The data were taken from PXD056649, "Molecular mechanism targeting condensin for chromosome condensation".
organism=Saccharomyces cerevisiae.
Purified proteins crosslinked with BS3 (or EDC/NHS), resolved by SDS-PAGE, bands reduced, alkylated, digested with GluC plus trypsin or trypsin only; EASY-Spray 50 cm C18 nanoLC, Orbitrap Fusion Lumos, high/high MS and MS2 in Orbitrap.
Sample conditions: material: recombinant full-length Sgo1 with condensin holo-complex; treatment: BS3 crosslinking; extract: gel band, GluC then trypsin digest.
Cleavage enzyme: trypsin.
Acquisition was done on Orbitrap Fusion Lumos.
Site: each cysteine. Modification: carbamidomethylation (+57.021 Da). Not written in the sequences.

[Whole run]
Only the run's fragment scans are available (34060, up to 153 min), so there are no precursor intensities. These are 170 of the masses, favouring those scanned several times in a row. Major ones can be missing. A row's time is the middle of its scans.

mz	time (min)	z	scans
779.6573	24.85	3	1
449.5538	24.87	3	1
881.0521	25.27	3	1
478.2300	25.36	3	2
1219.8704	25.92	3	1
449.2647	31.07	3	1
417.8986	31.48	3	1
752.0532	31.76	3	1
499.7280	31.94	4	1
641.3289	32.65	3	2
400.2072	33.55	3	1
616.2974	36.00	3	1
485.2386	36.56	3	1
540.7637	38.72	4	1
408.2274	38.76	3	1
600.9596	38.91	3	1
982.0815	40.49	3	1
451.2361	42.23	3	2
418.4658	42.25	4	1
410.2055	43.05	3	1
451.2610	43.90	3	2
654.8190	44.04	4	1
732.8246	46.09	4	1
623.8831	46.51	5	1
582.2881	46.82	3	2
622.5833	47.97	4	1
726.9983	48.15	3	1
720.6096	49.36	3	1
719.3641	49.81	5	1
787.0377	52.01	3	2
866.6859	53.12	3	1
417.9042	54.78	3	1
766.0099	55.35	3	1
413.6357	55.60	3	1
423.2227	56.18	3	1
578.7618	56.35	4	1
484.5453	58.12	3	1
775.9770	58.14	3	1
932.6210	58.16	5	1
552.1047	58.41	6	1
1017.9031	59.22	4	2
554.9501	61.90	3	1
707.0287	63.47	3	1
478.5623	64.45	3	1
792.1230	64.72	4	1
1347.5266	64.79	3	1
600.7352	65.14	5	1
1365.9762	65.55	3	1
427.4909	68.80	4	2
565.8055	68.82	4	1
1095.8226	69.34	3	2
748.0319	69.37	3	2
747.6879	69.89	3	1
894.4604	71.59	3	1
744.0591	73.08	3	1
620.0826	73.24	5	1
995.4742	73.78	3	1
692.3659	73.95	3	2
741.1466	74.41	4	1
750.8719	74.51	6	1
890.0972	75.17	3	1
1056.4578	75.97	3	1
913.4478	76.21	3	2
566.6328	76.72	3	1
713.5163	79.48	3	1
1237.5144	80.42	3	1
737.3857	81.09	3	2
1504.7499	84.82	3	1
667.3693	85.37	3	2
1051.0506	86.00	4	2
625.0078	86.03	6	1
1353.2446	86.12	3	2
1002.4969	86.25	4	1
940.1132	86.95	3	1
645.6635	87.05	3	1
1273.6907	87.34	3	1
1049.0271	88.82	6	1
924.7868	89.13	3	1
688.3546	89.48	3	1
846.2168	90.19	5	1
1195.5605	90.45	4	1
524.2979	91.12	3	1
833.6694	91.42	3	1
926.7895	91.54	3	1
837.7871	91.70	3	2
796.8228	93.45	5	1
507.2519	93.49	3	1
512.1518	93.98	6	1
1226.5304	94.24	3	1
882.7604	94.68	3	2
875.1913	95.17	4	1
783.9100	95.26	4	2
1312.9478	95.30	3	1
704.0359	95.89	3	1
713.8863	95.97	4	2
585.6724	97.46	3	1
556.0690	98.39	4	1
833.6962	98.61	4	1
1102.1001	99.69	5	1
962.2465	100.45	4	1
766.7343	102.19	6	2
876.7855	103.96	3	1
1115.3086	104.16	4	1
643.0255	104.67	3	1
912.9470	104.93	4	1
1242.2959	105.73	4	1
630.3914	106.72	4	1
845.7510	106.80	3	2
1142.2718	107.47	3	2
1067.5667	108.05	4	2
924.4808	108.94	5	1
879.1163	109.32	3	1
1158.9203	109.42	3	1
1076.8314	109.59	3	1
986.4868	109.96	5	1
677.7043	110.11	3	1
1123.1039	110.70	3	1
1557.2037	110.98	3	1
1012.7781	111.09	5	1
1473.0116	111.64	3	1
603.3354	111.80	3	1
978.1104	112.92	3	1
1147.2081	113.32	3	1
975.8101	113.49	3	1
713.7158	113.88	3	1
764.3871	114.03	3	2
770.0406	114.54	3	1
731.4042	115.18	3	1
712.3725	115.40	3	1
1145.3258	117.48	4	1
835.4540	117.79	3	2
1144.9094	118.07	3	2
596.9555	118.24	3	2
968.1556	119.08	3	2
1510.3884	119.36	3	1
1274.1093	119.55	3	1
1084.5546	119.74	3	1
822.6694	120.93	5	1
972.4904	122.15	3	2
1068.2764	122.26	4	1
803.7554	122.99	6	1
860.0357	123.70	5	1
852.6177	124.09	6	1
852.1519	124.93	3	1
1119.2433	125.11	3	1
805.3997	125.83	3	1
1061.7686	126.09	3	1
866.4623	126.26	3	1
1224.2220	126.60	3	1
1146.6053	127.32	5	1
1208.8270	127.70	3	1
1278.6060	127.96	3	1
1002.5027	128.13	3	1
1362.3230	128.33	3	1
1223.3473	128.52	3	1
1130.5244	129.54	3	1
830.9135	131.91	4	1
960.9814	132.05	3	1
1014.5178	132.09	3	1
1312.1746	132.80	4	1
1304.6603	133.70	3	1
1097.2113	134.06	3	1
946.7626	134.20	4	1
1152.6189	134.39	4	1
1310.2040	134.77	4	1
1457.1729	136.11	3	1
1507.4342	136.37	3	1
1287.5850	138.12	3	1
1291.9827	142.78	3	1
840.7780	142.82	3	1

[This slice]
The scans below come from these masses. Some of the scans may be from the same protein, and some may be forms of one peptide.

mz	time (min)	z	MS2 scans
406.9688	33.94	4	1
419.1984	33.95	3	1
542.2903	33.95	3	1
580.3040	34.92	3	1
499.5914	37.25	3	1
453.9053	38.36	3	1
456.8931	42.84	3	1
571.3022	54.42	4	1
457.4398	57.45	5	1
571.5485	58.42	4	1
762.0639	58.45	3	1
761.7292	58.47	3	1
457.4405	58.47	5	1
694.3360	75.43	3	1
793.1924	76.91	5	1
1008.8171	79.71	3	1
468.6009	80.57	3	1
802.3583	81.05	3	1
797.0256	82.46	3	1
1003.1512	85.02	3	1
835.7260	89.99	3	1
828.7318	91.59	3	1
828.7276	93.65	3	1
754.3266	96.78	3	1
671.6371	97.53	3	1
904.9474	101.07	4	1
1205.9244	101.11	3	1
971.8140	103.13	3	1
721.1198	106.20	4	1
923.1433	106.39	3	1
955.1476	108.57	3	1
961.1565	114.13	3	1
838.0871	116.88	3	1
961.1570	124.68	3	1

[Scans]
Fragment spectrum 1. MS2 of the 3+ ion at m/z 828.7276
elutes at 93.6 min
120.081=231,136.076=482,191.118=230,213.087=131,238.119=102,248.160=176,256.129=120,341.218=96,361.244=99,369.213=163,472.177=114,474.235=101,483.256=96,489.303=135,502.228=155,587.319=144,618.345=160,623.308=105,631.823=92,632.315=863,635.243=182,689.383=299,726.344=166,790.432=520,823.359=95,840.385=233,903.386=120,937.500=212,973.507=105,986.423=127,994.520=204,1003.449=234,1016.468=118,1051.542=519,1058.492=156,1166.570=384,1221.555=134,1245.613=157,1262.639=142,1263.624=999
Fragment assignments: 248.160: y2 +TK, 361.244: y3 +I, 489.303: y4 +Q, 618.345: y5 +E, 689.383: y6 +A, 790.432: y7 +T, 937.500: y8 +F, 994.520: y9 +G, 1051.542: y10 +G, 1166.570: y11 +N(deam), 1263.624: y12 +P, 632.315: y12^2, 474.235: b5, 587.319: b6 +I, 1058.492: b10, 1221.555: b11 +Y, 1245.613: y12-H2O, 623.308: y12-H2O^2, 191.118: a2, 213.087: internal PN(deam), 238.119: internal PSA-H2O, 256.129: internal PSA, 369.213: internal PSAI, 472.177: internal NQDN, 483.256: internal PSAIN, 120.081: immonium F, 136.076: immonium Y
Top candidate: AFPSAINQDNYPN(deam)GGFTAEQITK, probability 99%
Protein: Glutamyl endopeptidase (sspA, P0C1U8, Staphylococcus aureus), a common contaminant

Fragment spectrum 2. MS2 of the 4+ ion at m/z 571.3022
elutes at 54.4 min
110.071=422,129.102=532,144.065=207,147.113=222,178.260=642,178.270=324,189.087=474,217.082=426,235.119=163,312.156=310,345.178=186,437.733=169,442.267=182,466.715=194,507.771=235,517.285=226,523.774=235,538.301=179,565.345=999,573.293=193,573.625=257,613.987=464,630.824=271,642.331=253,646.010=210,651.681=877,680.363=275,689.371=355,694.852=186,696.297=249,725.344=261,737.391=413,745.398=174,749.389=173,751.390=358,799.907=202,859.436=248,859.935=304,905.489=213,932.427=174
Fragment assignments: 147.113: y1 +K, 565.345: y5, 680.363: y6 +D, 737.391: y7 +G, 437.733: y8^2 +H, 523.774: y10^2 +AT, 630.824: y12^2 +VD, 613.987: y17^3, 651.681: y18^3 +L, 689.371: y19^3 +L, 517.285: y19^4, 217.082: b2 +DT, 859.436: b16^2, 573.293: b16^3, 129.102: y1-H2O, 312.156: b3-H2O, 905.489: b8-H2O, 189.087: a2, 235.119: internal PH, 442.267: internal LLTN, 110.071: immonium H, 573.625: b16^3 iso1, 859.935: b16^2 iso1
Top candidate: DTLLTNKHVVDATHGDPHALK, probability 99%
Protein: Glutamyl endopeptidase (sspA, P0C1U8, Staphylococcus aureus), a common contaminant

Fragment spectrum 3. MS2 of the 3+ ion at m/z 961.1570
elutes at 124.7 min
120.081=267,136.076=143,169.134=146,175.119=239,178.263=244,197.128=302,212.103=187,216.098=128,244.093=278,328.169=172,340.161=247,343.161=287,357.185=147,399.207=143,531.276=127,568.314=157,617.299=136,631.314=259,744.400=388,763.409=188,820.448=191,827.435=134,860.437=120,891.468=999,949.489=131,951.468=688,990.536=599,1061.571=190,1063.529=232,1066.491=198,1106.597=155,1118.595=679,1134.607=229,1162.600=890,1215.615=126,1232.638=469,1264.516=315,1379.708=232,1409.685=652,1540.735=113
Fragment assignments: 175.119: y1 +R, 631.314: y5, 744.400: y6 +I, 891.468: y7 +F, 990.536: y8 +V, 1061.571: y9 +A, 1118.595: y10 +G, 1232.638: y11 +N, 1379.708: y12 +F, 244.093: b2 +NE, 343.161: b3 +V, 763.409: b7, 949.489: b8 +W, 1063.529: b10 +GG, 1162.600: b11 +V, 1215.615: y11-NH3, 216.098: a2, 1134.607: a11, 169.134: internal VP-CO, 197.128: internal VP, 212.103: internal PN, 120.081: immonium F
Top candidate: NEVIGIHWGGVPNEFNGAVFINENVR, probability 90%
Protein: Glutamyl endopeptidase (sspA, P0C1U8, Staphylococcus aureus), a common contaminant

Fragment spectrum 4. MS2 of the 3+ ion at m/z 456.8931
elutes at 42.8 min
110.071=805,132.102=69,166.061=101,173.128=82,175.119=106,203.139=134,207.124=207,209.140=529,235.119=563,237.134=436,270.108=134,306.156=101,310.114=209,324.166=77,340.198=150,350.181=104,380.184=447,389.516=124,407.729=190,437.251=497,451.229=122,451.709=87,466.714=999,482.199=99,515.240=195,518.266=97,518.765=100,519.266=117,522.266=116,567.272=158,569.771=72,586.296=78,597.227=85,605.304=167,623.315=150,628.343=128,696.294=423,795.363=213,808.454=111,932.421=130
Fragment assignments: 132.102: y1 +L, 203.139: y2 +A, 340.198: y3 +H, 437.251: y4 +P, 237.134: b2 +HV, 451.229: b4 +VD, 522.266: b5 +A, 623.315: b6 +T, 932.421: b9 +HGD, 466.714: b9^2, 515.240: b10^2 +P, 605.304: b6-H2O, 209.140: a2, 207.124: internal PH-CO, 235.119: internal PH, 270.108: internal GDP, 306.156: internal PHA, 310.114: internal HGD, 110.071: immonium H
Top candidate: HVVDATHGDPHAL, probability 99%
Protein: Glutamyl endopeptidase (sspA, P0C1U8, Staphylococcus aureus), a common contaminant

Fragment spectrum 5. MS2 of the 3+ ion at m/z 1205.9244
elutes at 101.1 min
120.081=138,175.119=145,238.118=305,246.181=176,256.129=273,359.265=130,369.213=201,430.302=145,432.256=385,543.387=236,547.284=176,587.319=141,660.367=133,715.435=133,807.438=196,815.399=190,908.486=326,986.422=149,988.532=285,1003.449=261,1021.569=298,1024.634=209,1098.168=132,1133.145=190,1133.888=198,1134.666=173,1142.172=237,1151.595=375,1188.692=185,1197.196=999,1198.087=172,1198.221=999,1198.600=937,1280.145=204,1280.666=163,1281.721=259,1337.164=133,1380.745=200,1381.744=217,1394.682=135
Fragment assignments: 246.181: y2 +VK, 359.265: y3 +I, 430.302: y4 +A, 543.387: y5 +L, 715.435: y7 +GD, 988.532: y10 +SGE, 1151.595: y11 +Y, 1380.745: y13 +TK, 587.319: b6, 238.118: internal PSA-H2O, 256.129: internal PSA, 369.213: internal PSAI, 120.081: immonium F, 1381.744: y13 iso1
Top candidate: AFPSAINQDNYPNGGFTAEQITKYSGEGDLAIVK, probability 90%
Protein: Glutamyl endopeptidase (sspA, P0C1U8, Staphylococcus aureus), a common contaminant

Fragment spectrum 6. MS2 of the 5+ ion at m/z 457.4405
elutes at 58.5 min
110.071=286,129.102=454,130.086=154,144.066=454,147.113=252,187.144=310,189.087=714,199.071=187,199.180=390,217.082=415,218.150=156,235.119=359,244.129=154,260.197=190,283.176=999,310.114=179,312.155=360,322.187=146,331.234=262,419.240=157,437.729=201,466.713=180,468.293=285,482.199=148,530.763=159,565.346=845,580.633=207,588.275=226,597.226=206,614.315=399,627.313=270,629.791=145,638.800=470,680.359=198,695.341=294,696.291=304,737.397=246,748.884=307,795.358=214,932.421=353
Compared with scan 2, the neutral mass is about 0.99 Da heavier. Recurring here: that scan's b2, y1, y5, y7 and y8^2. Moved by the same mass, divided by the ion's charge: scan 2's y17^3 to 614.315.
Fragment assignments: 147.113: y1 +K, 260.197: y2 +L, 331.234: y3 +A, 468.293: y4 +H, 565.346: y5 +P, 283.176: y5^2, 737.397: y7 +GD, 437.729: y8^2 +H, 748.884: y14^2, 580.633: y16^3 +N(deam)K, 614.315: y17^3 +T, 217.082: b2 +DT, 129.102: y1-H2O, 130.086: y1-NH3, 199.071: b2-H2O, 312.155: b3-H2O, 189.087: a2, 235.119: internal PH, 244.129: internal N(deam)K, 310.114: internal HGD, 322.187: internal HAL, 419.240: internal PHAL, 110.071: immonium H
Top candidate: DTLLTN(deam)KHVVDATHGDPHALK, probability 90%
Protein: Glutamyl endopeptidase (sspA, P0C1U8, Staphylococcus aureus), a common contaminant

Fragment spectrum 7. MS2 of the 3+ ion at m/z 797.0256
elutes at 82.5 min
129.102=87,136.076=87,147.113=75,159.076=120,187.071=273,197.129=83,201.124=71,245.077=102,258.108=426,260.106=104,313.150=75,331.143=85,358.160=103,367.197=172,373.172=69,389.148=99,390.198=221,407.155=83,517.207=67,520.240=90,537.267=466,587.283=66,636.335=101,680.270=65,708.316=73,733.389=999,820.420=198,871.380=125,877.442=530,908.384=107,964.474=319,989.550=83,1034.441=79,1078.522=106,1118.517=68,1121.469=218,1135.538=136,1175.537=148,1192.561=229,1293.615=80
Fragment assignments: 147.113: y1 +K, 390.198: y3 +NE, 537.267: y4 +F, 636.335: y5 +V, 733.389: y6 +P, 367.197: y6^2, 820.420: y7 +S, 877.442: y8 +G, 964.474: y9 +S, 1078.522: y10 +N, 1135.538: y11 +G, 1192.561: y12 +G, 1293.615: y13 +T, 187.071: b2 +GE, 258.108: b3 +A, 389.148: b4 +M, 517.207: b5 +Q, 680.270: b6 +Y, 908.384: b8 +DL, 129.102: y1-H2O, 373.172: y3-NH3, 520.240: y4-NH3, 1118.517: y11-NH3, 1175.537: y12-NH3, 159.076: a2, 197.129: internal PV, 201.124: internal LS, 260.106: internal MQ, 331.143: internal AMQ, 407.155: internal QYD, 587.283: internal PVFNE, 136.076: immonium Y
Top candidate: GEAMQYDLSTTGGNSGSPVFNEK, probability 99%
Protein: Glutamyl endopeptidase (sspA, P0C1U8, Staphylococcus aureus), a common contaminant

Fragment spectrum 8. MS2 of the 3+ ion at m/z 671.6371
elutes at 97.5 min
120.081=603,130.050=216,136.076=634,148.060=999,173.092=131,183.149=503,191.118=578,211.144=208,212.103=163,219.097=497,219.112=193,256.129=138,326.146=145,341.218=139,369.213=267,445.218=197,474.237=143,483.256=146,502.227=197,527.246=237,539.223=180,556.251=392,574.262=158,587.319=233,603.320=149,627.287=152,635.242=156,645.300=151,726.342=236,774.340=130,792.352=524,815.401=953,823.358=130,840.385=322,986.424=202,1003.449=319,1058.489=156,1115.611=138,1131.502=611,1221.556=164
Compared with scan 1, the neutral mass is about 471.27 Da lighter. Recurring here: scan 1's b5, b6, b10 and b11. Shifted by that mass: scan 1's y12 to 792.352 (y8 here).
Fragment assignments: 148.060: y1 +E, 219.097: y2 +A, 792.352: y8, 219.112: b2 +AF, 474.237: b5 +PSA, 587.319: b6 +I, 1058.489: b10, 1221.556: b11 +Y, 130.050: y1-H2O, 774.340: y8-H2O, 191.118: a2, 173.092: internal TA, 212.103: internal PN, 256.129: internal PSA, 326.146: internal PNGG, 369.213: internal PSAI, 483.256: internal PSAIN, 574.262: internal PNGGFT, 120.081: immonium F, 136.076: immonium Y
Top candidate: AFPSAINQDNYPNGGFTAE, probability 90%
Protein: Glutamyl endopeptidase (sspA, P0C1U8, Staphylococcus aureus), a common contaminant

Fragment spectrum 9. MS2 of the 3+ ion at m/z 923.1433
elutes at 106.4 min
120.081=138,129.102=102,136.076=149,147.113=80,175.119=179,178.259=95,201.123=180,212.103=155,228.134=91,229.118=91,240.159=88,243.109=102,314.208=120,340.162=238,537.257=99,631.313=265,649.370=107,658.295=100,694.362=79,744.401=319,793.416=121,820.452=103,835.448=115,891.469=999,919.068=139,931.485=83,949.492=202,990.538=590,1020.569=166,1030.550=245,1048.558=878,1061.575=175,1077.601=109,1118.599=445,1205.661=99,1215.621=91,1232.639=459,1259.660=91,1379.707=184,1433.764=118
Relative to scan 3, this peptide measures about 114.04 Da lighter. The peaks in common include that scan's y5, y6, y7, y8, y9, y10, y11 and y12. Shifted by that mass: that scan's b3 to 229.118 (b2 here), b7 to 649.370 (b6 here), b8 to 835.448 (b7 here), b10 to 949.492 (b9 here), b11 to 1048.558 (b10 here).
Fragment assignments: 175.119: y1 +R, 631.313: y5, 744.401: y6 +I, 891.469: y7 +F, 990.538: y8 +V, 1061.575: y9 +A, 1118.599: y10 +G, 1232.639: y11 +N, 1379.707: y12 +F, 229.118: b2 +EV, 649.370: b6, 835.448: b7 +W, 949.492: b9 +GG, 1048.558: b10 +V, 1259.660: b12 +PN, 1215.621: y11-NH3, 931.485: b9-H2O, 1030.550: b10-H2O, 201.123: a2, 314.208: a3, 1020.569: a10, 212.103: internal PN, 228.134: internal IN, 243.109: internal NGA, 120.081: immonium F
Top candidate: EVIGIHWGGVPNEFNGAVFINENVR, probability 90%
Protein: Glutamyl endopeptidase (sspA, P0C1U8, Staphylococcus aureus), a common contaminant

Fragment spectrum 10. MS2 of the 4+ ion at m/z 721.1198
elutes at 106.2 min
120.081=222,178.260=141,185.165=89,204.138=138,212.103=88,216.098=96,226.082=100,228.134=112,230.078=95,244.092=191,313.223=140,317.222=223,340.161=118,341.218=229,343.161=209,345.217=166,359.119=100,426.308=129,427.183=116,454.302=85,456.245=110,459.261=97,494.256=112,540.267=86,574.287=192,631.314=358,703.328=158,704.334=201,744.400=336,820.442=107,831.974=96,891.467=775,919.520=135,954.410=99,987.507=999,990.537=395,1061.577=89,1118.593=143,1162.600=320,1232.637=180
The same neutral mass as scan 3, in a different charge state, but 18 min earlier. Shared peaks include scan 3's b11, y5, y6, y7, y8, y9, y10 and y11.
Fragment assignments: 631.314: y5, 744.400: y6 +I, 891.467: y7 +F, 990.537: y8 +V, 1061.577: y9 +A, 1118.593: y10 +G, 1232.637: y11 +N, 244.092: b2 +NE, 343.161: b3 +V, 456.245: b4 +I, 1162.600: b11, 226.082: b2-H2O, 216.098: a2, 212.103: internal PN, 228.134: internal IN, 120.081: immonium F
Top candidate: NEVIGIHWGGVPNEFNGAVFINENVR, probability 90%
Protein: Glutamyl endopeptidase (sspA, P0C1U8, Staphylococcus aureus), a common contaminant

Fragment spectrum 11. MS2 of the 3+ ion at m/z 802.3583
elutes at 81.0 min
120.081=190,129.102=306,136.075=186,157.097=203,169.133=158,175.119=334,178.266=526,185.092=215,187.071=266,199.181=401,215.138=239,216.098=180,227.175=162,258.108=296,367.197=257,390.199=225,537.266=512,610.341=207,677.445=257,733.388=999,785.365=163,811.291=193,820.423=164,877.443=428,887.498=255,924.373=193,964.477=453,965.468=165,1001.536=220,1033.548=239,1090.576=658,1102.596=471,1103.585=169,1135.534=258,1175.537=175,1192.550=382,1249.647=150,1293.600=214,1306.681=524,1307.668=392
Compared with scan 7, this peptide measures about 16.00 Da heavier. Recurring here: that scan's y6, y6^2, y7, y8, y9, y11, y12 and y13. Moved by the same mass: scan 7's b8 to 924.373.
Fragment assignments: 390.199: y3 +NEK, 537.266: y4 +F, 733.388: y6 +PV, 367.197: y6^2, 820.423: y7 +S, 877.443: y8 +G, 964.477: y9 +S, 1135.534: y11 +GN, 1192.550: y12 +G, 1293.600: y13 +T, 187.071: b2 +GE, 258.108: b3 +A, 811.291: b7, 924.373: b8 +L, 129.102: y1-H2O, 1175.537: y12-NH3, 157.097: internal SP-CO, 185.092: internal SP, 216.098: internal TGG, 120.081: immonium F, 136.075: immonium Y
Top candidate: GEAM(ox)QYDLSTTGGNSGSPVFNEK, probability 99%
Protein: Glutamyl endopeptidase (sspA, P0C1U8, Staphylococcus aureus), a common contaminant

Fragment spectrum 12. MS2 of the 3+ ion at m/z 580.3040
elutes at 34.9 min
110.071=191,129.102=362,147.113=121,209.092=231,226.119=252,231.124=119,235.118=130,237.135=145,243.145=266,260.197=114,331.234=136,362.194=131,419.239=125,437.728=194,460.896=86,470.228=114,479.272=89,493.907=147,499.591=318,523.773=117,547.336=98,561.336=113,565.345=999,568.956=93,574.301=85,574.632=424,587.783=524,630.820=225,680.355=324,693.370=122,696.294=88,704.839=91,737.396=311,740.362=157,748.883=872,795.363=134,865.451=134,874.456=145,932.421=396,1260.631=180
Relative to scan 2, this peptide measures about 543.29 Da lighter. Recurring here: that scan's y1, y5, y7, y8^2, y10^2 and y12^2. Shifted by that mass, divided by the ion's charge: that scan's b16^2 to 587.783 (b11^2 here).
Fragment assignments: 147.113: y1 +K, 260.197: y2 +L, 331.234: y3 +A, 565.345: y5 +PH, 737.396: y7 +GD, 874.456: y8 +H, 437.728: y8^2, 523.773: y10^2 +AT, 1260.631: y12 +VD, 630.820: y12^2, 680.355: y13^2 +V, 748.883: y14^2 +H, 499.591: y14^3, 243.145: b2 +NK, 479.272: b4 +HV, 693.370: b6 +VD, 865.451: b8 +AT, 587.783: b11^2 +HGD, 704.839: b13^2 +PH, 740.362: b14^2 +A, 129.102: y1-H2O, 226.119: b2-NH3, 362.194: b3-H2O, 574.301: p-H2O^3, 574.632: p-NH3^3, 235.118: internal PH, 237.135: internal HV, 419.239: internal PHAL, 110.071: immonium H
Top candidate: NKHVVDATHGDPHALK, probability 99%
Protein: Glutamyl endopeptidase (sspA, P0C1U8, Staphylococcus aureus), a common contaminant

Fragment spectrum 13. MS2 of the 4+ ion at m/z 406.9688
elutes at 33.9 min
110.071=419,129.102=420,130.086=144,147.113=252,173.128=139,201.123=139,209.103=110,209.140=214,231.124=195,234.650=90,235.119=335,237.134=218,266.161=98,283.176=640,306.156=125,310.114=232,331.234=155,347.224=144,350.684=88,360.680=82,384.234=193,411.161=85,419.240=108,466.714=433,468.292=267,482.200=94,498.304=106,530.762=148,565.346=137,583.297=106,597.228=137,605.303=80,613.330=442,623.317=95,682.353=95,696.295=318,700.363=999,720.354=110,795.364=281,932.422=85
Compared with scan 12, this peptide measures about 114.04 Da lighter. Recurring here: scan 12's y1, y3 and y5. Shifted by that mass, divided by the ion's charge: scan 12's b11^2 to 530.762 (b10^2 here).
Fragment assignments: 147.113: y1 +K, 331.234: y3 +AL, 468.292: y4 +H, 234.650: y4^2, 565.346: y5 +P, 283.176: y5^2, 266.161: b2 +KH, 530.762: b10^2, 129.102: y1-H2O, 130.086: y1-NH3, 306.156: internal PHA, 310.114: internal HGD, 411.161: internal THGD, 419.240: internal PHAL, 110.071: immonium H
Top candidate: KHVVDATHGDPHALK, probability 90%
Protein: Glutamyl endopeptidase (sspA, P0C1U8, Staphylococcus aureus), a common contaminant

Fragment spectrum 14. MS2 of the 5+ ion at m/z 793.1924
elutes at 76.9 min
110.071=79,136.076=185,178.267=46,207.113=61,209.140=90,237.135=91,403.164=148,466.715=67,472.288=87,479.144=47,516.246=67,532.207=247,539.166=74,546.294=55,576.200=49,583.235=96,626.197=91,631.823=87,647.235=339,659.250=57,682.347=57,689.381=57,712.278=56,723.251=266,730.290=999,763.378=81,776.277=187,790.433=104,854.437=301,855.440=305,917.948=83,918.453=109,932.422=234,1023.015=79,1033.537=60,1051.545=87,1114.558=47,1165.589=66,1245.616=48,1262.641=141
Fragment assignments: 689.381: y6, 790.433: y7 +T, 1051.545: y10 +GGF, 1165.589: y11 +N, 1262.641: y12 +P, 631.823: y12^2, 237.135: b2 +HV, 932.422: b9, 466.715: b9^2, 1033.537: y10-H2O, 1245.616: y12-NH3, 209.140: a2, 110.071: immonium H, 136.076: immonium Y
Top candidate: HVVDATHGDPHALKAFPSAINQDNYPNGGFTAEQITK isolated at M+1, probability 60%
Protein: Glutamyl endopeptidase (sspA, P0C1U8, Staphylococcus aureus), a common contaminant, if the peptide is right

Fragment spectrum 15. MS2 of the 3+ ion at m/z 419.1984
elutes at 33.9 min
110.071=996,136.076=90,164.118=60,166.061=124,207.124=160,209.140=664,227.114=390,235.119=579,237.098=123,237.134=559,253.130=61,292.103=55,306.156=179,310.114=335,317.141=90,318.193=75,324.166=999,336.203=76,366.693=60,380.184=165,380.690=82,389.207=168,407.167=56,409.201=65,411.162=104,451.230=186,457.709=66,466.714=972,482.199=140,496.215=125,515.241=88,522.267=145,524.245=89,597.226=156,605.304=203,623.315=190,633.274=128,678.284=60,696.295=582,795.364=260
Relative to scan 4, this peptide measures about 113.08 Da lighter. The peaks in common include that scan's b2, b4, b5, b6, b9^2 and b10^2. Moved by the same mass: scan 4's y3 to 227.114 (y2 here), y4 to 324.166 (y3 here).
Fragment assignments: 227.114: y2 +HA, 324.166: y3 +P, 496.215: y5 +GD, 633.274: y6 +H, 317.141: y6^2, 237.134: b2 +HV, 336.203: b3 +V, 451.230: b4 +D, 522.267: b5 +A, 623.315: b6 +T, 380.690: b7^2 +H, 409.201: b8^2 +G, 466.714: b9^2 +D, 515.241: b10^2 +P, 306.156: y3-H2O, 318.193: b3-H2O, 605.304: b6-H2O, 457.709: b9-H2O^2, 209.140: a2, 207.124: internal PH-CO, 235.119: internal PH, 310.114: internal HGD, 407.167: internal HGDP, 411.162: internal THGD, 110.071: immonium H
Top candidate: HVVDATHGDPHA, probability 99%
Protein: Glutamyl endopeptidase (sspA, P0C1U8, Staphylococcus aureus), a common contaminant

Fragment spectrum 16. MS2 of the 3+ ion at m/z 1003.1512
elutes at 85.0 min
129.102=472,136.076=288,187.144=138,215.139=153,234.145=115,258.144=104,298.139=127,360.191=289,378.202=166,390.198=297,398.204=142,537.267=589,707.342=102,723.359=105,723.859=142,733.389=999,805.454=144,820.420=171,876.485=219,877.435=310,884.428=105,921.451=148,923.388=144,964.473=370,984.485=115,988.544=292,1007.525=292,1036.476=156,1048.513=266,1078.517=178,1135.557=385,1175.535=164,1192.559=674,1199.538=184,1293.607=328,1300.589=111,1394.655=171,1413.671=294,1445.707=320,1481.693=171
Relative to scan 7, the neutral mass is about 618.38 Da heavier. The peaks in common include scan 7's y4, y6, y7, y8, y9, y10, y12 and y13. Moved by the same mass: that scan's b3 to 876.485 (b8 here), b4 to 1007.525 (b9 here).
Fragment assignments: 390.198: y3 +NEK, 537.267: y4 +F, 733.389: y6 +PV, 820.420: y7 +S, 877.435: y8 +G, 964.473: y9 +S, 1078.517: y10 +N, 1192.559: y12 +GG, 1293.607: y13 +T, 1394.655: y14 +T, 1481.693: y15 +S, 215.139: b2 +IT, 378.202: b3 +Y, 876.485: b8, 1007.525: b9 +M, 1413.671: b12 +QYD, 707.342: b12^2, 129.102: y1-H2O, 258.144: y2-H2O, 1175.535: y12-NH3, 360.191: b3-H2O, 187.144: a2, 136.076: immonium Y
Top candidate: ITYLKGEAMQYDLSTTGGNSGSPVFNEK, probability 99%
Protein: Glutamyl endopeptidase (sspA, P0C1U8, Staphylococcus aureus), a common contaminant

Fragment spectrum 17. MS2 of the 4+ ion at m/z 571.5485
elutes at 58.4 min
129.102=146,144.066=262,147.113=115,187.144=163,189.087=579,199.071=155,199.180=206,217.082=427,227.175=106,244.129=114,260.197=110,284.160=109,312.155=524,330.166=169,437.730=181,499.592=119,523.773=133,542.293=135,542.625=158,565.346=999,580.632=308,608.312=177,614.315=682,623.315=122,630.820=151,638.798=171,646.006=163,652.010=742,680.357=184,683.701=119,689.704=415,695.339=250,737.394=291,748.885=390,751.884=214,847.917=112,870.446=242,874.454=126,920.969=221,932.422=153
Same neutral mass as scan 6, in a different charge state and at about the same time. Recurring here: scan 6's y1, y2, y5, y7, y8^2, y14^2, y16^3 and y17^3.
Fragment assignments: 147.113: y1 +K, 260.197: y2 +L, 565.346: y5 +PHA, 737.394: y7 +GD, 874.454: y8 +H, 437.730: y8^2, 523.773: y10^2 +AT, 630.820: y12^2 +VD, 680.357: y13^2 +V, 748.885: y14^2 +H, 499.592: y14^3, 542.293: y15^3 +K, 870.446: y16^2 +N(deam), 580.632: y16^3, 920.969: y17^2 +T, 614.315: y17^3, 652.010: y18^3 +L, 689.704: y19^3 +L, 217.082: b2 +DT, 330.166: b3 +L, 129.102: y1-H2O, 199.071: b2-H2O, 312.155: b3-H2O, 189.087: a2, 199.180: internal LL-CO, 227.175: internal LL, 244.129: internal N(deam)K, 542.625: y15^3 iso1
Top candidate: DTLLTN(deam)KHVVDATHGDPHALK, probability 90%
Protein: Glutamyl endopeptidase (sspA, P0C1U8, Staphylococcus aureus), a common contaminant

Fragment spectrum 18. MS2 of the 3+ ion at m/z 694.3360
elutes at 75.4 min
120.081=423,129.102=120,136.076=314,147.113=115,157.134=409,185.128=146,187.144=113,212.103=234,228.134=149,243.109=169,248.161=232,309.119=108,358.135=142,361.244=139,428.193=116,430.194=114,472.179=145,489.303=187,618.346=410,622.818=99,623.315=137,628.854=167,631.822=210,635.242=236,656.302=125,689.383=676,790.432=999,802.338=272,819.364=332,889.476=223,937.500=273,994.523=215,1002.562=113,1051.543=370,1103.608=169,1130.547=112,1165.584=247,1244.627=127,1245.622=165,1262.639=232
Against scan 1, this peptide measures about 403.17 Da lighter. Recurring here: scan 1's y3, y4, y5, y6, y7, y8, y9 and y10.
Fragment assignments: 147.113: y1 +K, 248.161: y2 +T, 361.244: y3 +I, 489.303: y4 +Q, 618.346: y5 +E, 689.383: y6 +A, 790.432: y7 +T, 937.500: y8 +F, 994.523: y9 +G, 1051.543: y10 +G, 1165.584: y11 +N, 1262.639: y12 +P, 631.822: y12^2, 185.128: b2 +AI, 656.302: b6, 819.364: b7 +Y, 129.102: y1-H2O, 1244.627: y12-H2O, 1245.622: y12-NH3, 622.818: y12-H2O^2, 623.315: y12-NH3^2, 802.338: b7-NH3, 157.134: a2, 212.103: internal PN, 228.134: internal IN, 243.109: internal NQ, 358.135: internal NQD, 430.194: internal TAEQ, 472.179: internal NQDN, 120.081: immonium F, 136.076: immonium Y
Top candidate: AINQDNYPNGGFTAEQITK, probability 99%
Protein: Glutamyl endopeptidase (sspA, P0C1U8, Staphylococcus aureus), a common contaminant

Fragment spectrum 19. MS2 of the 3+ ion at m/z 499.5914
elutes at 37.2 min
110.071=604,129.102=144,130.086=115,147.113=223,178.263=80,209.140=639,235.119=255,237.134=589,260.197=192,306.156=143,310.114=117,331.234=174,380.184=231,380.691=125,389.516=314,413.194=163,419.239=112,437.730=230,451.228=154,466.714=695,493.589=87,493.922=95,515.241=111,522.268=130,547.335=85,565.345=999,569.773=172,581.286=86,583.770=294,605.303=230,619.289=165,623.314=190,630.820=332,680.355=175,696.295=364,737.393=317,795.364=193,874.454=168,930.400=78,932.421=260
Against scan 13, the neutral mass is about 128.09 Da lighter. Shared peaks include scan 13's y1, y3 and y5. Shifted by that mass, divided by the ion's charge: that scan's b10^2 to 466.714 (b9^2 here).
Fragment assignments: 147.113: y1 +K, 260.197: y2 +L, 331.234: y3 +A, 565.345: y5 +PH, 737.393: y7 +GD, 874.454: y8 +H, 437.730: y8^2, 581.286: y11^2 +DAT, 630.820: y12^2 +V, 680.355: y13^2 +V, 237.134: b2 +HV, 451.228: b4 +VD, 522.268: b5 +A, 623.314: b6 +T, 380.691: b7^2 +H, 932.421: b9 +GD, 466.714: b9^2, 515.241: b10^2 +P, 583.770: b11^2 +H, 619.289: b12^2 +A, 129.102: y1-H2O, 130.086: y1-NH3, 605.303: b6-H2O, 209.140: a2, 493.589: p-H2O^3, 235.119: internal PH, 306.156: internal PHA, 310.114: internal HGD, 419.239: internal PHAL, 110.071: immonium H, 493.922: p-H2O^3 iso1
Top candidate: HVVDATHGDPHALK, probability 99%
Protein: Glutamyl endopeptidase (sspA, P0C1U8, Staphylococcus aureus), a common contaminant

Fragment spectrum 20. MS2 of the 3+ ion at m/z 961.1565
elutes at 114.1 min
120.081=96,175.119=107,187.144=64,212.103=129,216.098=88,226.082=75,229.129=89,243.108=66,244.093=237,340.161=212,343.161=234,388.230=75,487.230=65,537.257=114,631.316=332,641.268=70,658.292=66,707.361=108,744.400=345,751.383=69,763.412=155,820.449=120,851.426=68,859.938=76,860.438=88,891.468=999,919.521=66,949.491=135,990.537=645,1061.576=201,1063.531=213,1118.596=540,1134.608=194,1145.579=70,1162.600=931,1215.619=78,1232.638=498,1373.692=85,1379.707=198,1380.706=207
Same precursor as scan 3, but 11 min earlier. Shared peaks include scan 3's y5, y6, y7, y8, y9, y10, y11 and y12.
Fragment assignments: 175.119: y1 +R, 388.230: y3 +NV, 631.316: y5 +NE, 744.400: y6 +I, 891.468: y7 +F, 990.537: y8 +V, 1061.576: y9 +A, 1118.596: y10 +G, 1232.638: y11 +N, 1379.707: y12 +F, 244.093: b2 +NE, 343.161: b3 +V, 763.412: b7, 949.491: b8 +W, 1063.531: b10 +GG, 1162.600: b11 +V, 1373.692: b13 +PN, 1215.619: y11-NH3, 851.426: y15-H2O^2, 226.082: b2-H2O, 1145.579: b11-NH3, 216.098: a2, 1134.608: a11, 212.103: internal PN, 243.108: internal NGA, 120.081: immonium F, 1380.706: y12 iso1
Top candidate: NEVIGIHWGGVPNEFNGAVFINENVR, probability 90%
Protein: Glutamyl endopeptidase (sspA, P0C1U8, Staphylococcus aureus), a common contaminant

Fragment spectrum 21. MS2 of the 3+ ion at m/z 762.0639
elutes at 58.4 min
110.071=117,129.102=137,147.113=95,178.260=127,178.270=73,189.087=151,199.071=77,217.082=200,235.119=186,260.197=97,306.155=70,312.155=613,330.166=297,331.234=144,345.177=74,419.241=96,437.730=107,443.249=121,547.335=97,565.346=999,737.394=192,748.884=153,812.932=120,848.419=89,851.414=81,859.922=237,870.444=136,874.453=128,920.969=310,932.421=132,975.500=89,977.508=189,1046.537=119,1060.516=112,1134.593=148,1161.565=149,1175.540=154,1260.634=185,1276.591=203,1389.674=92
Fragment assignments: 147.113: y1 +K, 260.197: y2 +L, 331.234: y3 +A, 565.346: y5 +PH, 737.394: y7 +GD, 874.453: y8 +H, 437.730: y8^2, 975.500: y9 +T, 1046.537: y10 +A, 1161.565: y11 +D, 1260.634: y12 +V, 748.884: y14^2 +HV, 812.932: y15^2 +K, 870.444: y16^2 +N(deam), 920.969: y17^2 +T, 977.508: y18^2 +L, 217.082: b2 +DT, 330.166: b3 +L, 443.249: b4 +L, 859.922: b16^2, 129.102: y1-H2O, 199.071: b2-H2O, 312.155: b3-H2O, 851.414: b16-NH3^2, 1060.516: b20-NH3^2, 189.087: a2, 235.119: internal PH, 306.155: internal PHA, 345.177: internal TN(deam)K, 419.241: internal PHAL, 110.071: immonium H
Top candidate: DTLLTN(deam)KHVVDATHGDPHALK isolated at M+1, probability 90%
Protein: Glutamyl endopeptidase (sspA, P0C1U8, Staphylococcus aureus), a common contaminant

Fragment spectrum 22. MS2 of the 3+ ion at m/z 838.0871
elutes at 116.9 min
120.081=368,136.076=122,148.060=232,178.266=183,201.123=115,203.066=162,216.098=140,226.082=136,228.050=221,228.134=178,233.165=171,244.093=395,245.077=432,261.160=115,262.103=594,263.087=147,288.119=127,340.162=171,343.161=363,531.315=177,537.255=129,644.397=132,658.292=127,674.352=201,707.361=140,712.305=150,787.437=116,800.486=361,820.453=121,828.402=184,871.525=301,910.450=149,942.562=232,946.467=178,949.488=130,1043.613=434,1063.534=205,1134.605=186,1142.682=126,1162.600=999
Compared with scan 20, this peptide measures about 369.21 Da lighter. The peaks in common include that scan's b2, b3, b8, b10 and b11. Moved by the same mass: that scan's y5 to 262.103 (y2 here).
Fragment assignments: 148.060: y1 +E, 262.103: y2 +N, 244.093: b2 +NE, 343.161: b3 +V, 949.488: b8, 1063.534: b10 +GG, 1162.600: b11 +V, 245.077: y2-NH3, 674.352: y6-H2O, 226.082: b2-H2O, 216.098: a2, 1134.605: a11, 228.134: internal IN, 233.165: internal FI-CO, 261.160: internal FI, 120.081: immonium F
Top candidate: NEVIGIHWGGVPNEFNGAVFINE, probability 90%
Protein: Glutamyl endopeptidase (sspA, P0C1U8, Staphylococcus aureus), a common contaminant

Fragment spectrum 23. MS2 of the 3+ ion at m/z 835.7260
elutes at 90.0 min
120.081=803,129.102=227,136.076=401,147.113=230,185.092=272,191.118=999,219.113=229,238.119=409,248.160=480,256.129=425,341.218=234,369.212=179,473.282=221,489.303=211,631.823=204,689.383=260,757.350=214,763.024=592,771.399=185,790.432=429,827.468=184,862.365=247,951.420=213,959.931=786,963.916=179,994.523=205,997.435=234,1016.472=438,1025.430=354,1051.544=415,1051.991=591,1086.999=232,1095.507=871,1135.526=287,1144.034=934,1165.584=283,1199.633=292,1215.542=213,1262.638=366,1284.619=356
Compared with scan 1, the neutral mass is about 21.00 Da heavier. Recurring here: that scan's y2, y4, y6, y7, y9 and y10.
Fragment assignments: 147.113: y1 +K, 248.160: y2 +T, 489.303: y4 +QI, 689.383: y6 +AE, 790.432: y7 +T, 994.523: y9 +GF, 1051.544: y10 +G, 1165.584: y11 +N, 1262.638: y12 +P, 631.823: y12^2, 959.931: y17^2, 1016.472: y18^2 +I, 1051.991: y19^2 +A, 1095.507: y20^2 +S, 1144.034: y21^2 +P, 763.024: y21^3, 219.113: b2 +AF, 129.102: y1-H2O, 951.420: y17-NH3^2, 1086.999: y20-NH3^2, 1135.526: y21-NH3^2, 191.118: a2, 185.092: internal PS, 238.119: internal PSA-H2O, 256.129: internal PSA, 369.212: internal PSAI, 120.081: immonium F, 136.076: immonium Y
Top candidate: AFPSAINQDNYPNGGFTAEQITK with a sodium ion in place of a proton (+21.982 Da) (unlocalised), probability 90%
Protein: Glutamyl endopeptidase (sspA, P0C1U8, Staphylococcus aureus), a common contaminant

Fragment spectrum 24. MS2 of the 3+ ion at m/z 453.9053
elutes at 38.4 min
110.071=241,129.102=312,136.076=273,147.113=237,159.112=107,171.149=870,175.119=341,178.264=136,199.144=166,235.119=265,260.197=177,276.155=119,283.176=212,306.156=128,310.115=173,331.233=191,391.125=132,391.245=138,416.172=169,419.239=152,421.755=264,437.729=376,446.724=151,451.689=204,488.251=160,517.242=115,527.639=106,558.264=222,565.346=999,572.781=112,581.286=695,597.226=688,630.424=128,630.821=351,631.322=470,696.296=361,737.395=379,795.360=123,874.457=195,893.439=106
Relative to scan 19, the neutral mass is about 137.06 Da lighter. The peaks in common include that scan's y2, y3, y5, y7, y8, y8^2, y11^2 and y12^2. Moved by the same mass: scan 19's b9 to 795.360 (b8 here).
Fragment assignments: 147.113: y1 +K, 260.197: y2 +L, 331.233: y3 +A, 565.346: y5 +PH, 283.176: y5^2, 737.395: y7 +GD, 874.457: y8 +H, 437.729: y8^2, 488.251: y9^2 +T, 581.286: y11^2 +DA, 630.821: y12^2 +V, 199.144: b2 +VV, 795.360: b8, 129.102: y1-H2O, 171.149: a2, 235.119: internal PH, 306.156: internal PHA, 310.115: internal HGD, 419.239: internal PHAL, 110.071: immonium H, 631.322: y12^2 iso1
Top candidate: VVDATHGDPHALK, probability 99%
Protein: Glutamyl endopeptidase (sspA, P0C1U8, Staphylococcus aureus), a common contaminant

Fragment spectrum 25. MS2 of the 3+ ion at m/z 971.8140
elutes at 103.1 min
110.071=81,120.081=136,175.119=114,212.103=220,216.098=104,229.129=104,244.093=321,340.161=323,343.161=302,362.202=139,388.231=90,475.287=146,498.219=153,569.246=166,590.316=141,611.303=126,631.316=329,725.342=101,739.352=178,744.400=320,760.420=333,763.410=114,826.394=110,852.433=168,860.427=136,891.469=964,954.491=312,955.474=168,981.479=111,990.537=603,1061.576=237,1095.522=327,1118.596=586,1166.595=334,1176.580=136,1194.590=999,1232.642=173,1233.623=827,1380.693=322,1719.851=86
Against scan 10, this peptide measures about 31.97 Da heavier. Shared peaks include that scan's b3, y5, y6, y7, y8, y9, y10 and y11. Shifted by that mass: that scan's b11 to 1194.590.
Fragment assignments: 175.119: y1 +R, 388.231: y3 +NV, 631.316: y5 +NE, 744.400: y6 +I, 891.469: y7 +F, 990.537: y8 +V, 1061.576: y9 +A, 1118.596: y10 +G, 1232.642: y11 +N, 1719.851: y15, 860.427: y15^2, 244.093: b2 +NE, 343.161: b3 +V, 763.410: b7, 981.479: b8 +W(diox), 1095.522: b10 +GG, 1194.590: b11 +V, 1176.580: b11-H2O, 216.098: a2, 1166.595: a11, 212.103: internal PN, 110.071: immonium H, 120.081: immonium F
Top candidate: NEVIGIHW(diox)GGVPNEFNGAVFINENVR, probability 90%
Protein: Glutamyl endopeptidase (sspA, P0C1U8, Staphylococcus aureus), a common contaminant

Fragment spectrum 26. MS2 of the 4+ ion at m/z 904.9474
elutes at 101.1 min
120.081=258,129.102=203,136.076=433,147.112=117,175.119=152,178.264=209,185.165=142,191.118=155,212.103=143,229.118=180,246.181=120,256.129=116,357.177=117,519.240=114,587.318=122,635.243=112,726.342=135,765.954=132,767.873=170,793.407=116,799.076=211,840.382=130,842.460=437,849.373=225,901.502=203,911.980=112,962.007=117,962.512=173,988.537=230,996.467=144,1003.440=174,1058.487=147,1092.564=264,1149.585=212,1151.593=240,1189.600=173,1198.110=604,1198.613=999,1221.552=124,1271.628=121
Fragment assignments: 147.112: y1 +K, 246.181: y2 +V, 901.502: y9, 988.537: y10 +S, 1151.593: y11 +Y, 962.007: y18^2, 1092.564: y21^2 +GGF, 1149.585: y22^2 +N, 1198.110: y23^2 +P, 799.076: y23^3, 587.318: b6, 1058.487: b10, 1221.552: b11 +Y, 129.102: y1-H2O, 1189.600: y23-NH3^2, 191.118: a2, 212.103: internal PN, 229.118: internal DL, 256.129: internal PSA, 357.177: internal GDLA, 120.081: immonium F, 136.076: immonium Y, 962.512: y18^2 iso1, 1198.613: y23^2 iso1
Top candidate: AFPSAINQDNYPNGGFTAEQITKYSGEGDLAIVK isolated at M+1, probability 90%
Protein: Glutamyl endopeptidase (sspA, P0C1U8, Staphylococcus aureus), a common contaminant

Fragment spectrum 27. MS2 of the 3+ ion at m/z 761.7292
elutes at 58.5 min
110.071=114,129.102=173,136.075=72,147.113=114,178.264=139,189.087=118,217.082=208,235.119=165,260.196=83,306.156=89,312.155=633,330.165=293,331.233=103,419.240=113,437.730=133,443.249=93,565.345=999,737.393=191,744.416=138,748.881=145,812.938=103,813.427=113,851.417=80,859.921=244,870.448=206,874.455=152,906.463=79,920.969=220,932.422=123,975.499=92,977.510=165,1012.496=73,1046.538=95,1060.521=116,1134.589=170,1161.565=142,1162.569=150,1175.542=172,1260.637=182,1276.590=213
Same neutral mass as scan 6, at another charge and at about the same time. The peaks in common include scan 6's b2, y1, y2, y3, y5, y7, y8^2 and y14^2.
Fragment assignments: 147.113: y1 +K, 260.196: y2 +L, 331.233: y3 +A, 565.345: y5 +PH, 737.393: y7 +GD, 874.455: y8 +H, 437.730: y8^2, 975.499: y9 +T, 1046.538: y10 +A, 1161.565: y11 +D, 1260.637: y12 +V, 748.881: y14^2 +HV, 812.938: y15^2 +K, 870.448: y16^2 +N(deam), 920.969: y17^2 +T, 977.510: y18^2 +L, 217.082: b2 +DT, 330.165: b3 +L, 443.249: b4 +L, 859.921: b16^2, 1012.496: b19^2 +PHA, 129.102: y1-H2O, 312.155: b3-H2O, 906.463: b8-H2O, 1060.521: b20-NH3^2, 189.087: a2, 235.119: internal PH, 306.156: internal PHA, 419.240: internal PHAL, 110.071: immonium H, 1162.569: y11 iso1
Top candidate: DTLLTN(deam)KHVVDATHGDPHALK, probability 90%
Protein: Glutamyl endopeptidase (sspA, P0C1U8, Staphylococcus aureus), a common contaminant

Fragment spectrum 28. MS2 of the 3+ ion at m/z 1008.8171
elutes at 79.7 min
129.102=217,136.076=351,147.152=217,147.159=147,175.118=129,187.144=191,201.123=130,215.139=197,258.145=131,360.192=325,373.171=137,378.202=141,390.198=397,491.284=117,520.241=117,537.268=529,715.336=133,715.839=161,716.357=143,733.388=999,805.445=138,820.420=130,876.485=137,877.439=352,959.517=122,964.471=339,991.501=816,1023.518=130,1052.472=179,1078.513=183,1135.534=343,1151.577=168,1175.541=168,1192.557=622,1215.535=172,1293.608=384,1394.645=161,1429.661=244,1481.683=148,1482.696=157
Fragment assignments: 390.198: y3 +NEK, 537.268: y4 +F, 733.388: y6 +PV, 820.420: y7 +S, 877.439: y8 +G, 964.471: y9 +S, 1078.513: y10 +N, 1135.534: y11 +G, 1192.557: y12 +G, 1293.608: y13 +T, 1394.645: y14 +T, 1481.683: y15 +S, 215.139: b2 +IT, 378.202: b3 +Y, 491.284: b4 +L, 805.445: b7 +KGE, 876.485: b8 +A, 1023.518: b9 +M(ox), 1151.577: b10 +Q, 1429.661: b12 +YD, 715.336: b12^2, 129.102: y1-H2O, 258.145: y2-H2O, 373.171: y3-NH3, 520.241: y4-NH3, 716.357: y6-NH3, 1175.541: y12-NH3, 360.192: b3-H2O, 959.517: b9-CH4SO, 187.144: a2, 201.123: internal LS, 136.076: immonium Y, 715.839: b12^2 iso1, 1482.696: y15 iso1
Top candidate: ITYLKGEAM(ox)QYDLSTTGGNSGSPVFNEK isolated at M+1, probability 99%
Protein: Glutamyl endopeptidase (sspA, P0C1U8, Staphylococcus aureus), a common contaminant

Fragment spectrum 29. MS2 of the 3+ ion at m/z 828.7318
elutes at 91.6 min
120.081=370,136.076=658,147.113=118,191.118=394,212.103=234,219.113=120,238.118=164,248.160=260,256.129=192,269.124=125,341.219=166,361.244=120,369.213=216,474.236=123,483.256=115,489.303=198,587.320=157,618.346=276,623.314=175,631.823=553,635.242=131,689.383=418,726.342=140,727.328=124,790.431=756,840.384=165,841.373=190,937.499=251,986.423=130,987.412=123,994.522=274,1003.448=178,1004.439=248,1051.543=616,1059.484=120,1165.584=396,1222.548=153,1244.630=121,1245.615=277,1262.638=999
Fragment assignments: 147.113: y1 +K, 248.160: y2 +T, 361.244: y3 +I, 489.303: y4 +Q, 618.346: y5 +E, 689.383: y6 +A, 790.431: y7 +T, 937.499: y8 +F, 994.522: y9 +G, 1051.543: y10 +G, 1165.584: y11 +N, 1262.638: y12 +P, 631.823: y12^2, 219.113: b2 +AF, 474.236: b5 +PSA, 587.320: b6 +I, 1244.630: y12-H2O, 1245.615: y12-NH3, 623.314: y12-NH3^2, 191.118: a2, 212.103: internal PN, 238.118: internal PSA-H2O, 256.129: internal PSA, 269.124: internal PNG, 369.213: internal PSAI, 483.256: internal PSAIN, 120.081: immonium F, 136.076: immonium Y
Top candidate: AFPSAINQDNYPNGGFTAEQITK isolated at M+1, probability 50%; alternatively AFPSAIN(deam)QDNYPNGGFTAEQITK, probability 15%; alternatively AFPSAINQDN(deam)YPNGGFTAEQITK, probability 15%; alternatively AFPSAINQ(deam)DNYPNGGFTAEQITK, probability 10%
Protein: Glutamyl endopeptidase (sspA, P0C1U8, Staphylococcus aureus), a common contaminant

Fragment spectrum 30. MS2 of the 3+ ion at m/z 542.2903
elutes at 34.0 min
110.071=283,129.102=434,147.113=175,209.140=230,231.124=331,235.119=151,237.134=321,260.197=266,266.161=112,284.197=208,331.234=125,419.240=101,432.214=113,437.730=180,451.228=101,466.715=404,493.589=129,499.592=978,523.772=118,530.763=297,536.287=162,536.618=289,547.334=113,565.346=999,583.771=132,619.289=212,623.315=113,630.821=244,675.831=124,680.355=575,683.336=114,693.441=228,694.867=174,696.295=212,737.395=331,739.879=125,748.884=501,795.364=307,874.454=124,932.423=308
The same neutral mass as scan 13, in a different charge state and at about the same time. Shared peaks include scan 13's b2, b10^2, y1, y3 and y5.
Fragment assignments: 147.113: y1 +K, 260.197: y2 +L, 331.234: y3 +A, 565.346: y5 +PH, 737.395: y7 +GD, 874.454: y8 +H, 437.730: y8^2, 523.772: y10^2 +AT, 630.821: y12^2 +VD, 680.355: y13^2 +V, 748.884: y14^2 +H, 499.592: y14^3, 266.161: b2 +KH, 530.763: b10^2, 683.336: b13^2 +PHA, 739.879: b14^2 +L, 129.102: y1-H2O, 536.287: p-H2O^3, 536.618: p-NH3^3, 209.140: internal HV-CO, 235.119: internal PH, 237.134: internal HV, 419.240: internal PHAL, 451.228: internal HVVD, 110.071: immonium H
Top candidate: KHVVDATHGDPHALK, probability 99%
Protein: Glutamyl endopeptidase (sspA, P0C1U8, Staphylococcus aureus), a common contaminant

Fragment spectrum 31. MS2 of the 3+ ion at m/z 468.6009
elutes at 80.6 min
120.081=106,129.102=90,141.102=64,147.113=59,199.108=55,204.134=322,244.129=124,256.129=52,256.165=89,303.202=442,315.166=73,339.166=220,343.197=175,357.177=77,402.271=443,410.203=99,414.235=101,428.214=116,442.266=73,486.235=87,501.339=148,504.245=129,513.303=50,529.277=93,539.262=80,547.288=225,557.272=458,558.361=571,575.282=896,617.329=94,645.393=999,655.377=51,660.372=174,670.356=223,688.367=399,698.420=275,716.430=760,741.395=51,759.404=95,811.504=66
Fragment assignments: 147.113: y1 +K, 204.134: y2 +G, 303.202: y3 +V, 402.271: y4 +V, 501.339: y5 +V, 558.361: y6 +G, 645.393: y7 +S, 716.430: y8 +A, 428.214: b5, 575.282: b6 +F, 688.367: b7 +I, 759.404: b8 +A, 129.102: y1-H2O, 698.420: y8-H2O, 811.504: y9-H2O, 410.203: b5-H2O, 557.272: b6-H2O, 670.356: b7-H2O, 741.395: b8-H2O, 141.102: a2, 547.288: a6, 660.372: a7, 199.108: internal PT, 244.129: internal SGV, 256.129: internal PTG, 256.165: internal GVV, 315.166: internal ASGV, 343.197: internal SGVV, 357.177: internal PTGT, 504.245: internal PTGTF, 617.329: internal PTGTFI, 120.081: immonium F
Top candidate: APTGTFIASGVVVGK, probability 99%
Protein: Glutamyl endopeptidase (sspA, P0C1U8, Staphylococcus aureus), a common contaminant

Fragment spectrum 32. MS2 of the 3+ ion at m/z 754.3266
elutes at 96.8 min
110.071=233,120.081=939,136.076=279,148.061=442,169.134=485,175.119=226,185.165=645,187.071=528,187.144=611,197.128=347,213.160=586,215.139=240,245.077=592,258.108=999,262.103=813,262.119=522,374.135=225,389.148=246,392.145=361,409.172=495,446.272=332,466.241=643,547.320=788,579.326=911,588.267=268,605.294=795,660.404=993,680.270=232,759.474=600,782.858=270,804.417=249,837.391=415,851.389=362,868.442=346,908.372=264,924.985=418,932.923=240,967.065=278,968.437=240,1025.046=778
Compared with scan 7, this peptide measures about 128.10 Da lighter. The peaks in common include scan 7's b2, b3, b4 and b6. Moved by the same mass: scan 7's y3 to 262.103 (y2 here), y4 to 409.172 (y3 here), y6 to 605.294 (y5 here).
Fragment assignments: 148.061: y1 +E, 262.103: y2 +N, 409.172: y3 +F, 605.294: y5 +PV, 187.071: b2 +GE, 258.108: b3 +A, 389.148: b4 +M, 680.270: b6 +QY, 245.077: y2-NH3, 392.145: y3-NH3, 588.267: y5-NH3, 120.081: immonium F, 136.076: immonium Y
Top candidate: GEAMQYDLSTTGGNSGSPVFNE, probability 90%
Protein: Glutamyl endopeptidase (sspA, P0C1U8, Staphylococcus aureus), a common contaminant

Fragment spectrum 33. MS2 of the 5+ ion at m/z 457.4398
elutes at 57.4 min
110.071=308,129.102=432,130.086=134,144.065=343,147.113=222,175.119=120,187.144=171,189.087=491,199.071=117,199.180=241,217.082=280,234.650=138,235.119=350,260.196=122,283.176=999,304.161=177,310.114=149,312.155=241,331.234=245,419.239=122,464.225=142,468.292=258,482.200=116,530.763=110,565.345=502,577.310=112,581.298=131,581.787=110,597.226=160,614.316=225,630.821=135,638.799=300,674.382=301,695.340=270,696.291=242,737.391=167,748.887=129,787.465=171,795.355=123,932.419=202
Same neutral mass as scan 17, at another charge. Recurring here: scan 17's b2, y1, y2, y5, y7, y12^2, y14^2 and y17^3.
Fragment assignments: 147.113: y1 +K, 260.196: y2 +L, 331.234: y3 +A, 468.292: y4 +H, 234.650: y4^2, 565.345: y5 +P, 283.176: y5^2, 737.391: y7 +GD, 630.821: y12^2, 748.887: y14^2 +HV, 614.316: y17^3 +TN(deam)K, 217.082: b2 +DT, 129.102: y1-H2O, 130.086: y1-NH3, 199.071: b2-H2O, 312.155: b3-H2O, 189.087: a2, 235.119: internal PH, 310.114: internal HGD, 419.239: internal PHAL, 110.071: immonium H
Top candidate: DTLLTN(deam)KHVVDATHGDPHALK, probability 90%
Protein: Glutamyl endopeptidase (sspA, P0C1U8, Staphylococcus aureus), a common contaminant

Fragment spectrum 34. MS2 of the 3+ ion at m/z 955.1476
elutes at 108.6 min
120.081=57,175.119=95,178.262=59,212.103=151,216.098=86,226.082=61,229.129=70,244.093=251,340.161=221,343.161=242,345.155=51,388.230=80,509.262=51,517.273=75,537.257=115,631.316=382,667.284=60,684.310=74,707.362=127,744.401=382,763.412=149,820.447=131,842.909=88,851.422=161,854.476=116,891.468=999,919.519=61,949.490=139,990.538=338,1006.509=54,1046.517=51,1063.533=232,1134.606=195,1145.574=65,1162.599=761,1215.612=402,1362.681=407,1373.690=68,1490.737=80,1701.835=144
Compared with scan 20, this peptide measures about 18.03 Da lighter. Recurring here: that scan's b11, b13, y1, y3, y5, y6, y7 and y8.
Fragment assignments: 175.119: y1 +R, 388.230: y3 +NV, 517.273: y4 +E, 631.316: y5 +N, 744.401: y6 +I, 891.468: y7 +F, 990.538: y8 +V, 1490.737: y13, 1701.835: y15 +PN, 851.422: y15^2, 244.093: b2 +NE, 343.161: b3 +V, 763.412: b7, 949.490: b8 +W, 1006.509: b9 +G, 1063.533: b10 +G, 1162.599: b11 +V, 1373.690: b13 +PN, 1215.612: y11-NH3, 1362.681: y12-NH3, 842.909: y15-NH3^2, 226.082: b2-H2O, 1145.574: b11-NH3, 216.098: a2, 1134.606: a11, 212.103: internal PN, 120.081: immonium F
Top candidate: NEVIGIHWGGVPNE(-h2o)FNGAVFINENVR, probability 85%
Protein: Glutamyl endopeptidase (sspA, P0C1U8, Staphylococcus aureus), a common contaminant

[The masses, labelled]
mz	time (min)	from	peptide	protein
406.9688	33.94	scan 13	KHVVDATHGDPHALK	sspA of Staphylococcus aureus, a contaminant
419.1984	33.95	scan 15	HVVDATHGDPHA	sspA of Staphylococcus aureus, a contaminant
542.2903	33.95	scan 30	KHVVDATHGDPHALK	sspA of Staphylococcus aureus, a contaminant
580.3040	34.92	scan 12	NKHVVDATHGDPHALK	sspA of Staphylococcus aureus, a contaminant
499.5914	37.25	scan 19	HVVDATHGDPHALK	sspA of Staphylococcus aureus, a contaminant
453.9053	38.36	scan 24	VVDATHGDPHALK	sspA of Staphylococcus aureus, a contaminant
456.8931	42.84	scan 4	HVVDATHGDPHAL	sspA of Staphylococcus aureus, a contaminant
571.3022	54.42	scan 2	DTLLTNKHVVDATHGDPHALK	sspA of Staphylococcus aureus, a contaminant
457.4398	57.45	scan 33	DTLLTN(deam)KHVVDATHGDPHALK	sspA of Staphylococcus aureus, a contaminant
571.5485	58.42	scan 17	DTLLTN(deam)KHVVDATHGDPHALK	sspA of Staphylococcus aureus, a contaminant
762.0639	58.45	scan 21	DTLLTN(deam)KHVVDATHGDPHALK isolated at M+1	sspA of Staphylococcus aureus, a contaminant
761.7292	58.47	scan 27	DTLLTN(deam)KHVVDATHGDPHALK	sspA of Staphylococcus aureus, a contaminant
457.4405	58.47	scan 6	DTLLTN(deam)KHVVDATHGDPHALK	sspA of Staphylococcus aureus, a contaminant
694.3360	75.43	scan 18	AINQDNYPNGGFTAEQITK	sspA of Staphylococcus aureus, a contaminant
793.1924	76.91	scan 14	HVVDATHGDPHALKAFPSAINQDNYPNGGFTAEQITK isolated at M+1 (uncertain)	sspA of Staphylococcus aureus, a contaminant, if the peptide is right
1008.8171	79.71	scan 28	ITYLKGEAM(ox)QYDLSTTGGNSGSPVFNEK isolated at M+1	sspA of Staphylococcus aureus, a contaminant
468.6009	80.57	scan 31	APTGTFIASGVVVGK	sspA of Staphylococcus aureus, a contaminant
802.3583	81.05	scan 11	GEAM(ox)QYDLSTTGGNSGSPVFNEK	sspA of Staphylococcus aureus, a contaminant
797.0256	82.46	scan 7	GEAMQYDLSTTGGNSGSPVFNEK	sspA of Staphylococcus aureus, a contaminant
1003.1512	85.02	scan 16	ITYLKGEAMQYDLSTTGGNSGSPVFNEK	sspA of Staphylococcus aureus, a contaminant
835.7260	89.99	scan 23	AFPSAINQDNYPNGGFTAEQITK with a sodium ion in place of a proton (+21.982 Da) (unlocalised)	sspA of Staphylococcus aureus, a contaminant
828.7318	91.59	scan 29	AFPSAINQDNYPNGGFTAEQITK isolated at M+1 (modification uncertain)	sspA of Staphylococcus aureus, a contaminant
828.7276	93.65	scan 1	AFPSAINQDNYPN(deam)GGFTAEQITK	sspA of Staphylococcus aureus, a contaminant
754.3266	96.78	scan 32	GEAMQYDLSTTGGNSGSPVFNE	sspA of Staphylococcus aureus, a contaminant
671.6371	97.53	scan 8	AFPSAINQDNYPNGGFTAE	sspA of Staphylococcus aureus, a contaminant
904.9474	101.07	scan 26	AFPSAINQDNYPNGGFTAEQITKYSGEGDLAIVK isolated at M+1	sspA of Staphylococcus aureus, a contaminant
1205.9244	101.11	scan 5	AFPSAINQDNYPNGGFTAEQITKYSGEGDLAIVK	sspA of Staphylococcus aureus, a contaminant
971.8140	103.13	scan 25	NEVIGIHW(diox)GGVPNEFNGAVFINENVR	sspA of Staphylococcus aureus, a contaminant
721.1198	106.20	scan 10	NEVIGIHWGGVPNEFNGAVFINENVR	sspA of Staphylococcus aureus, a contaminant
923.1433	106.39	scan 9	EVIGIHWGGVPNEFNGAVFINENVR	sspA of Staphylococcus aureus, a contaminant
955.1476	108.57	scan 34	NEVIGIHWGGVPNE(-h2o)FNGAVFINENVR	sspA of Staphylococcus aureus, a contaminant
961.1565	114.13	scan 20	NEVIGIHWGGVPNEFNGAVFINENVR	sspA of Staphylococcus aureus, a contaminant
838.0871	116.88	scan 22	NEVIGIHWGGVPNEFNGAVFINE	sspA of Staphylococcus aureus, a contaminant
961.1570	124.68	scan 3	NEVIGIHWGGVPNEFNGAVFINENVR	sspA of Staphylococcus aureus, a contaminant

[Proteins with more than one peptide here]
- Scans 1, 2, 3, 4, 5, 6, 7, 8, 9, 10, 11, 12, 13, 15, 16, 17, 18, 19, 20, 21, 22, 23, 24, 25, 26, 27, 28, 29, 30, 31, 32, 33 and 34: 18 peptides of Glutamyl endopeptidase (sspA, P0C1U8, Staphylococcus aureus), a common contaminant. These scans cover residues 97-166 and 218-271 of its 336 residues. Scan 14 may belong here too.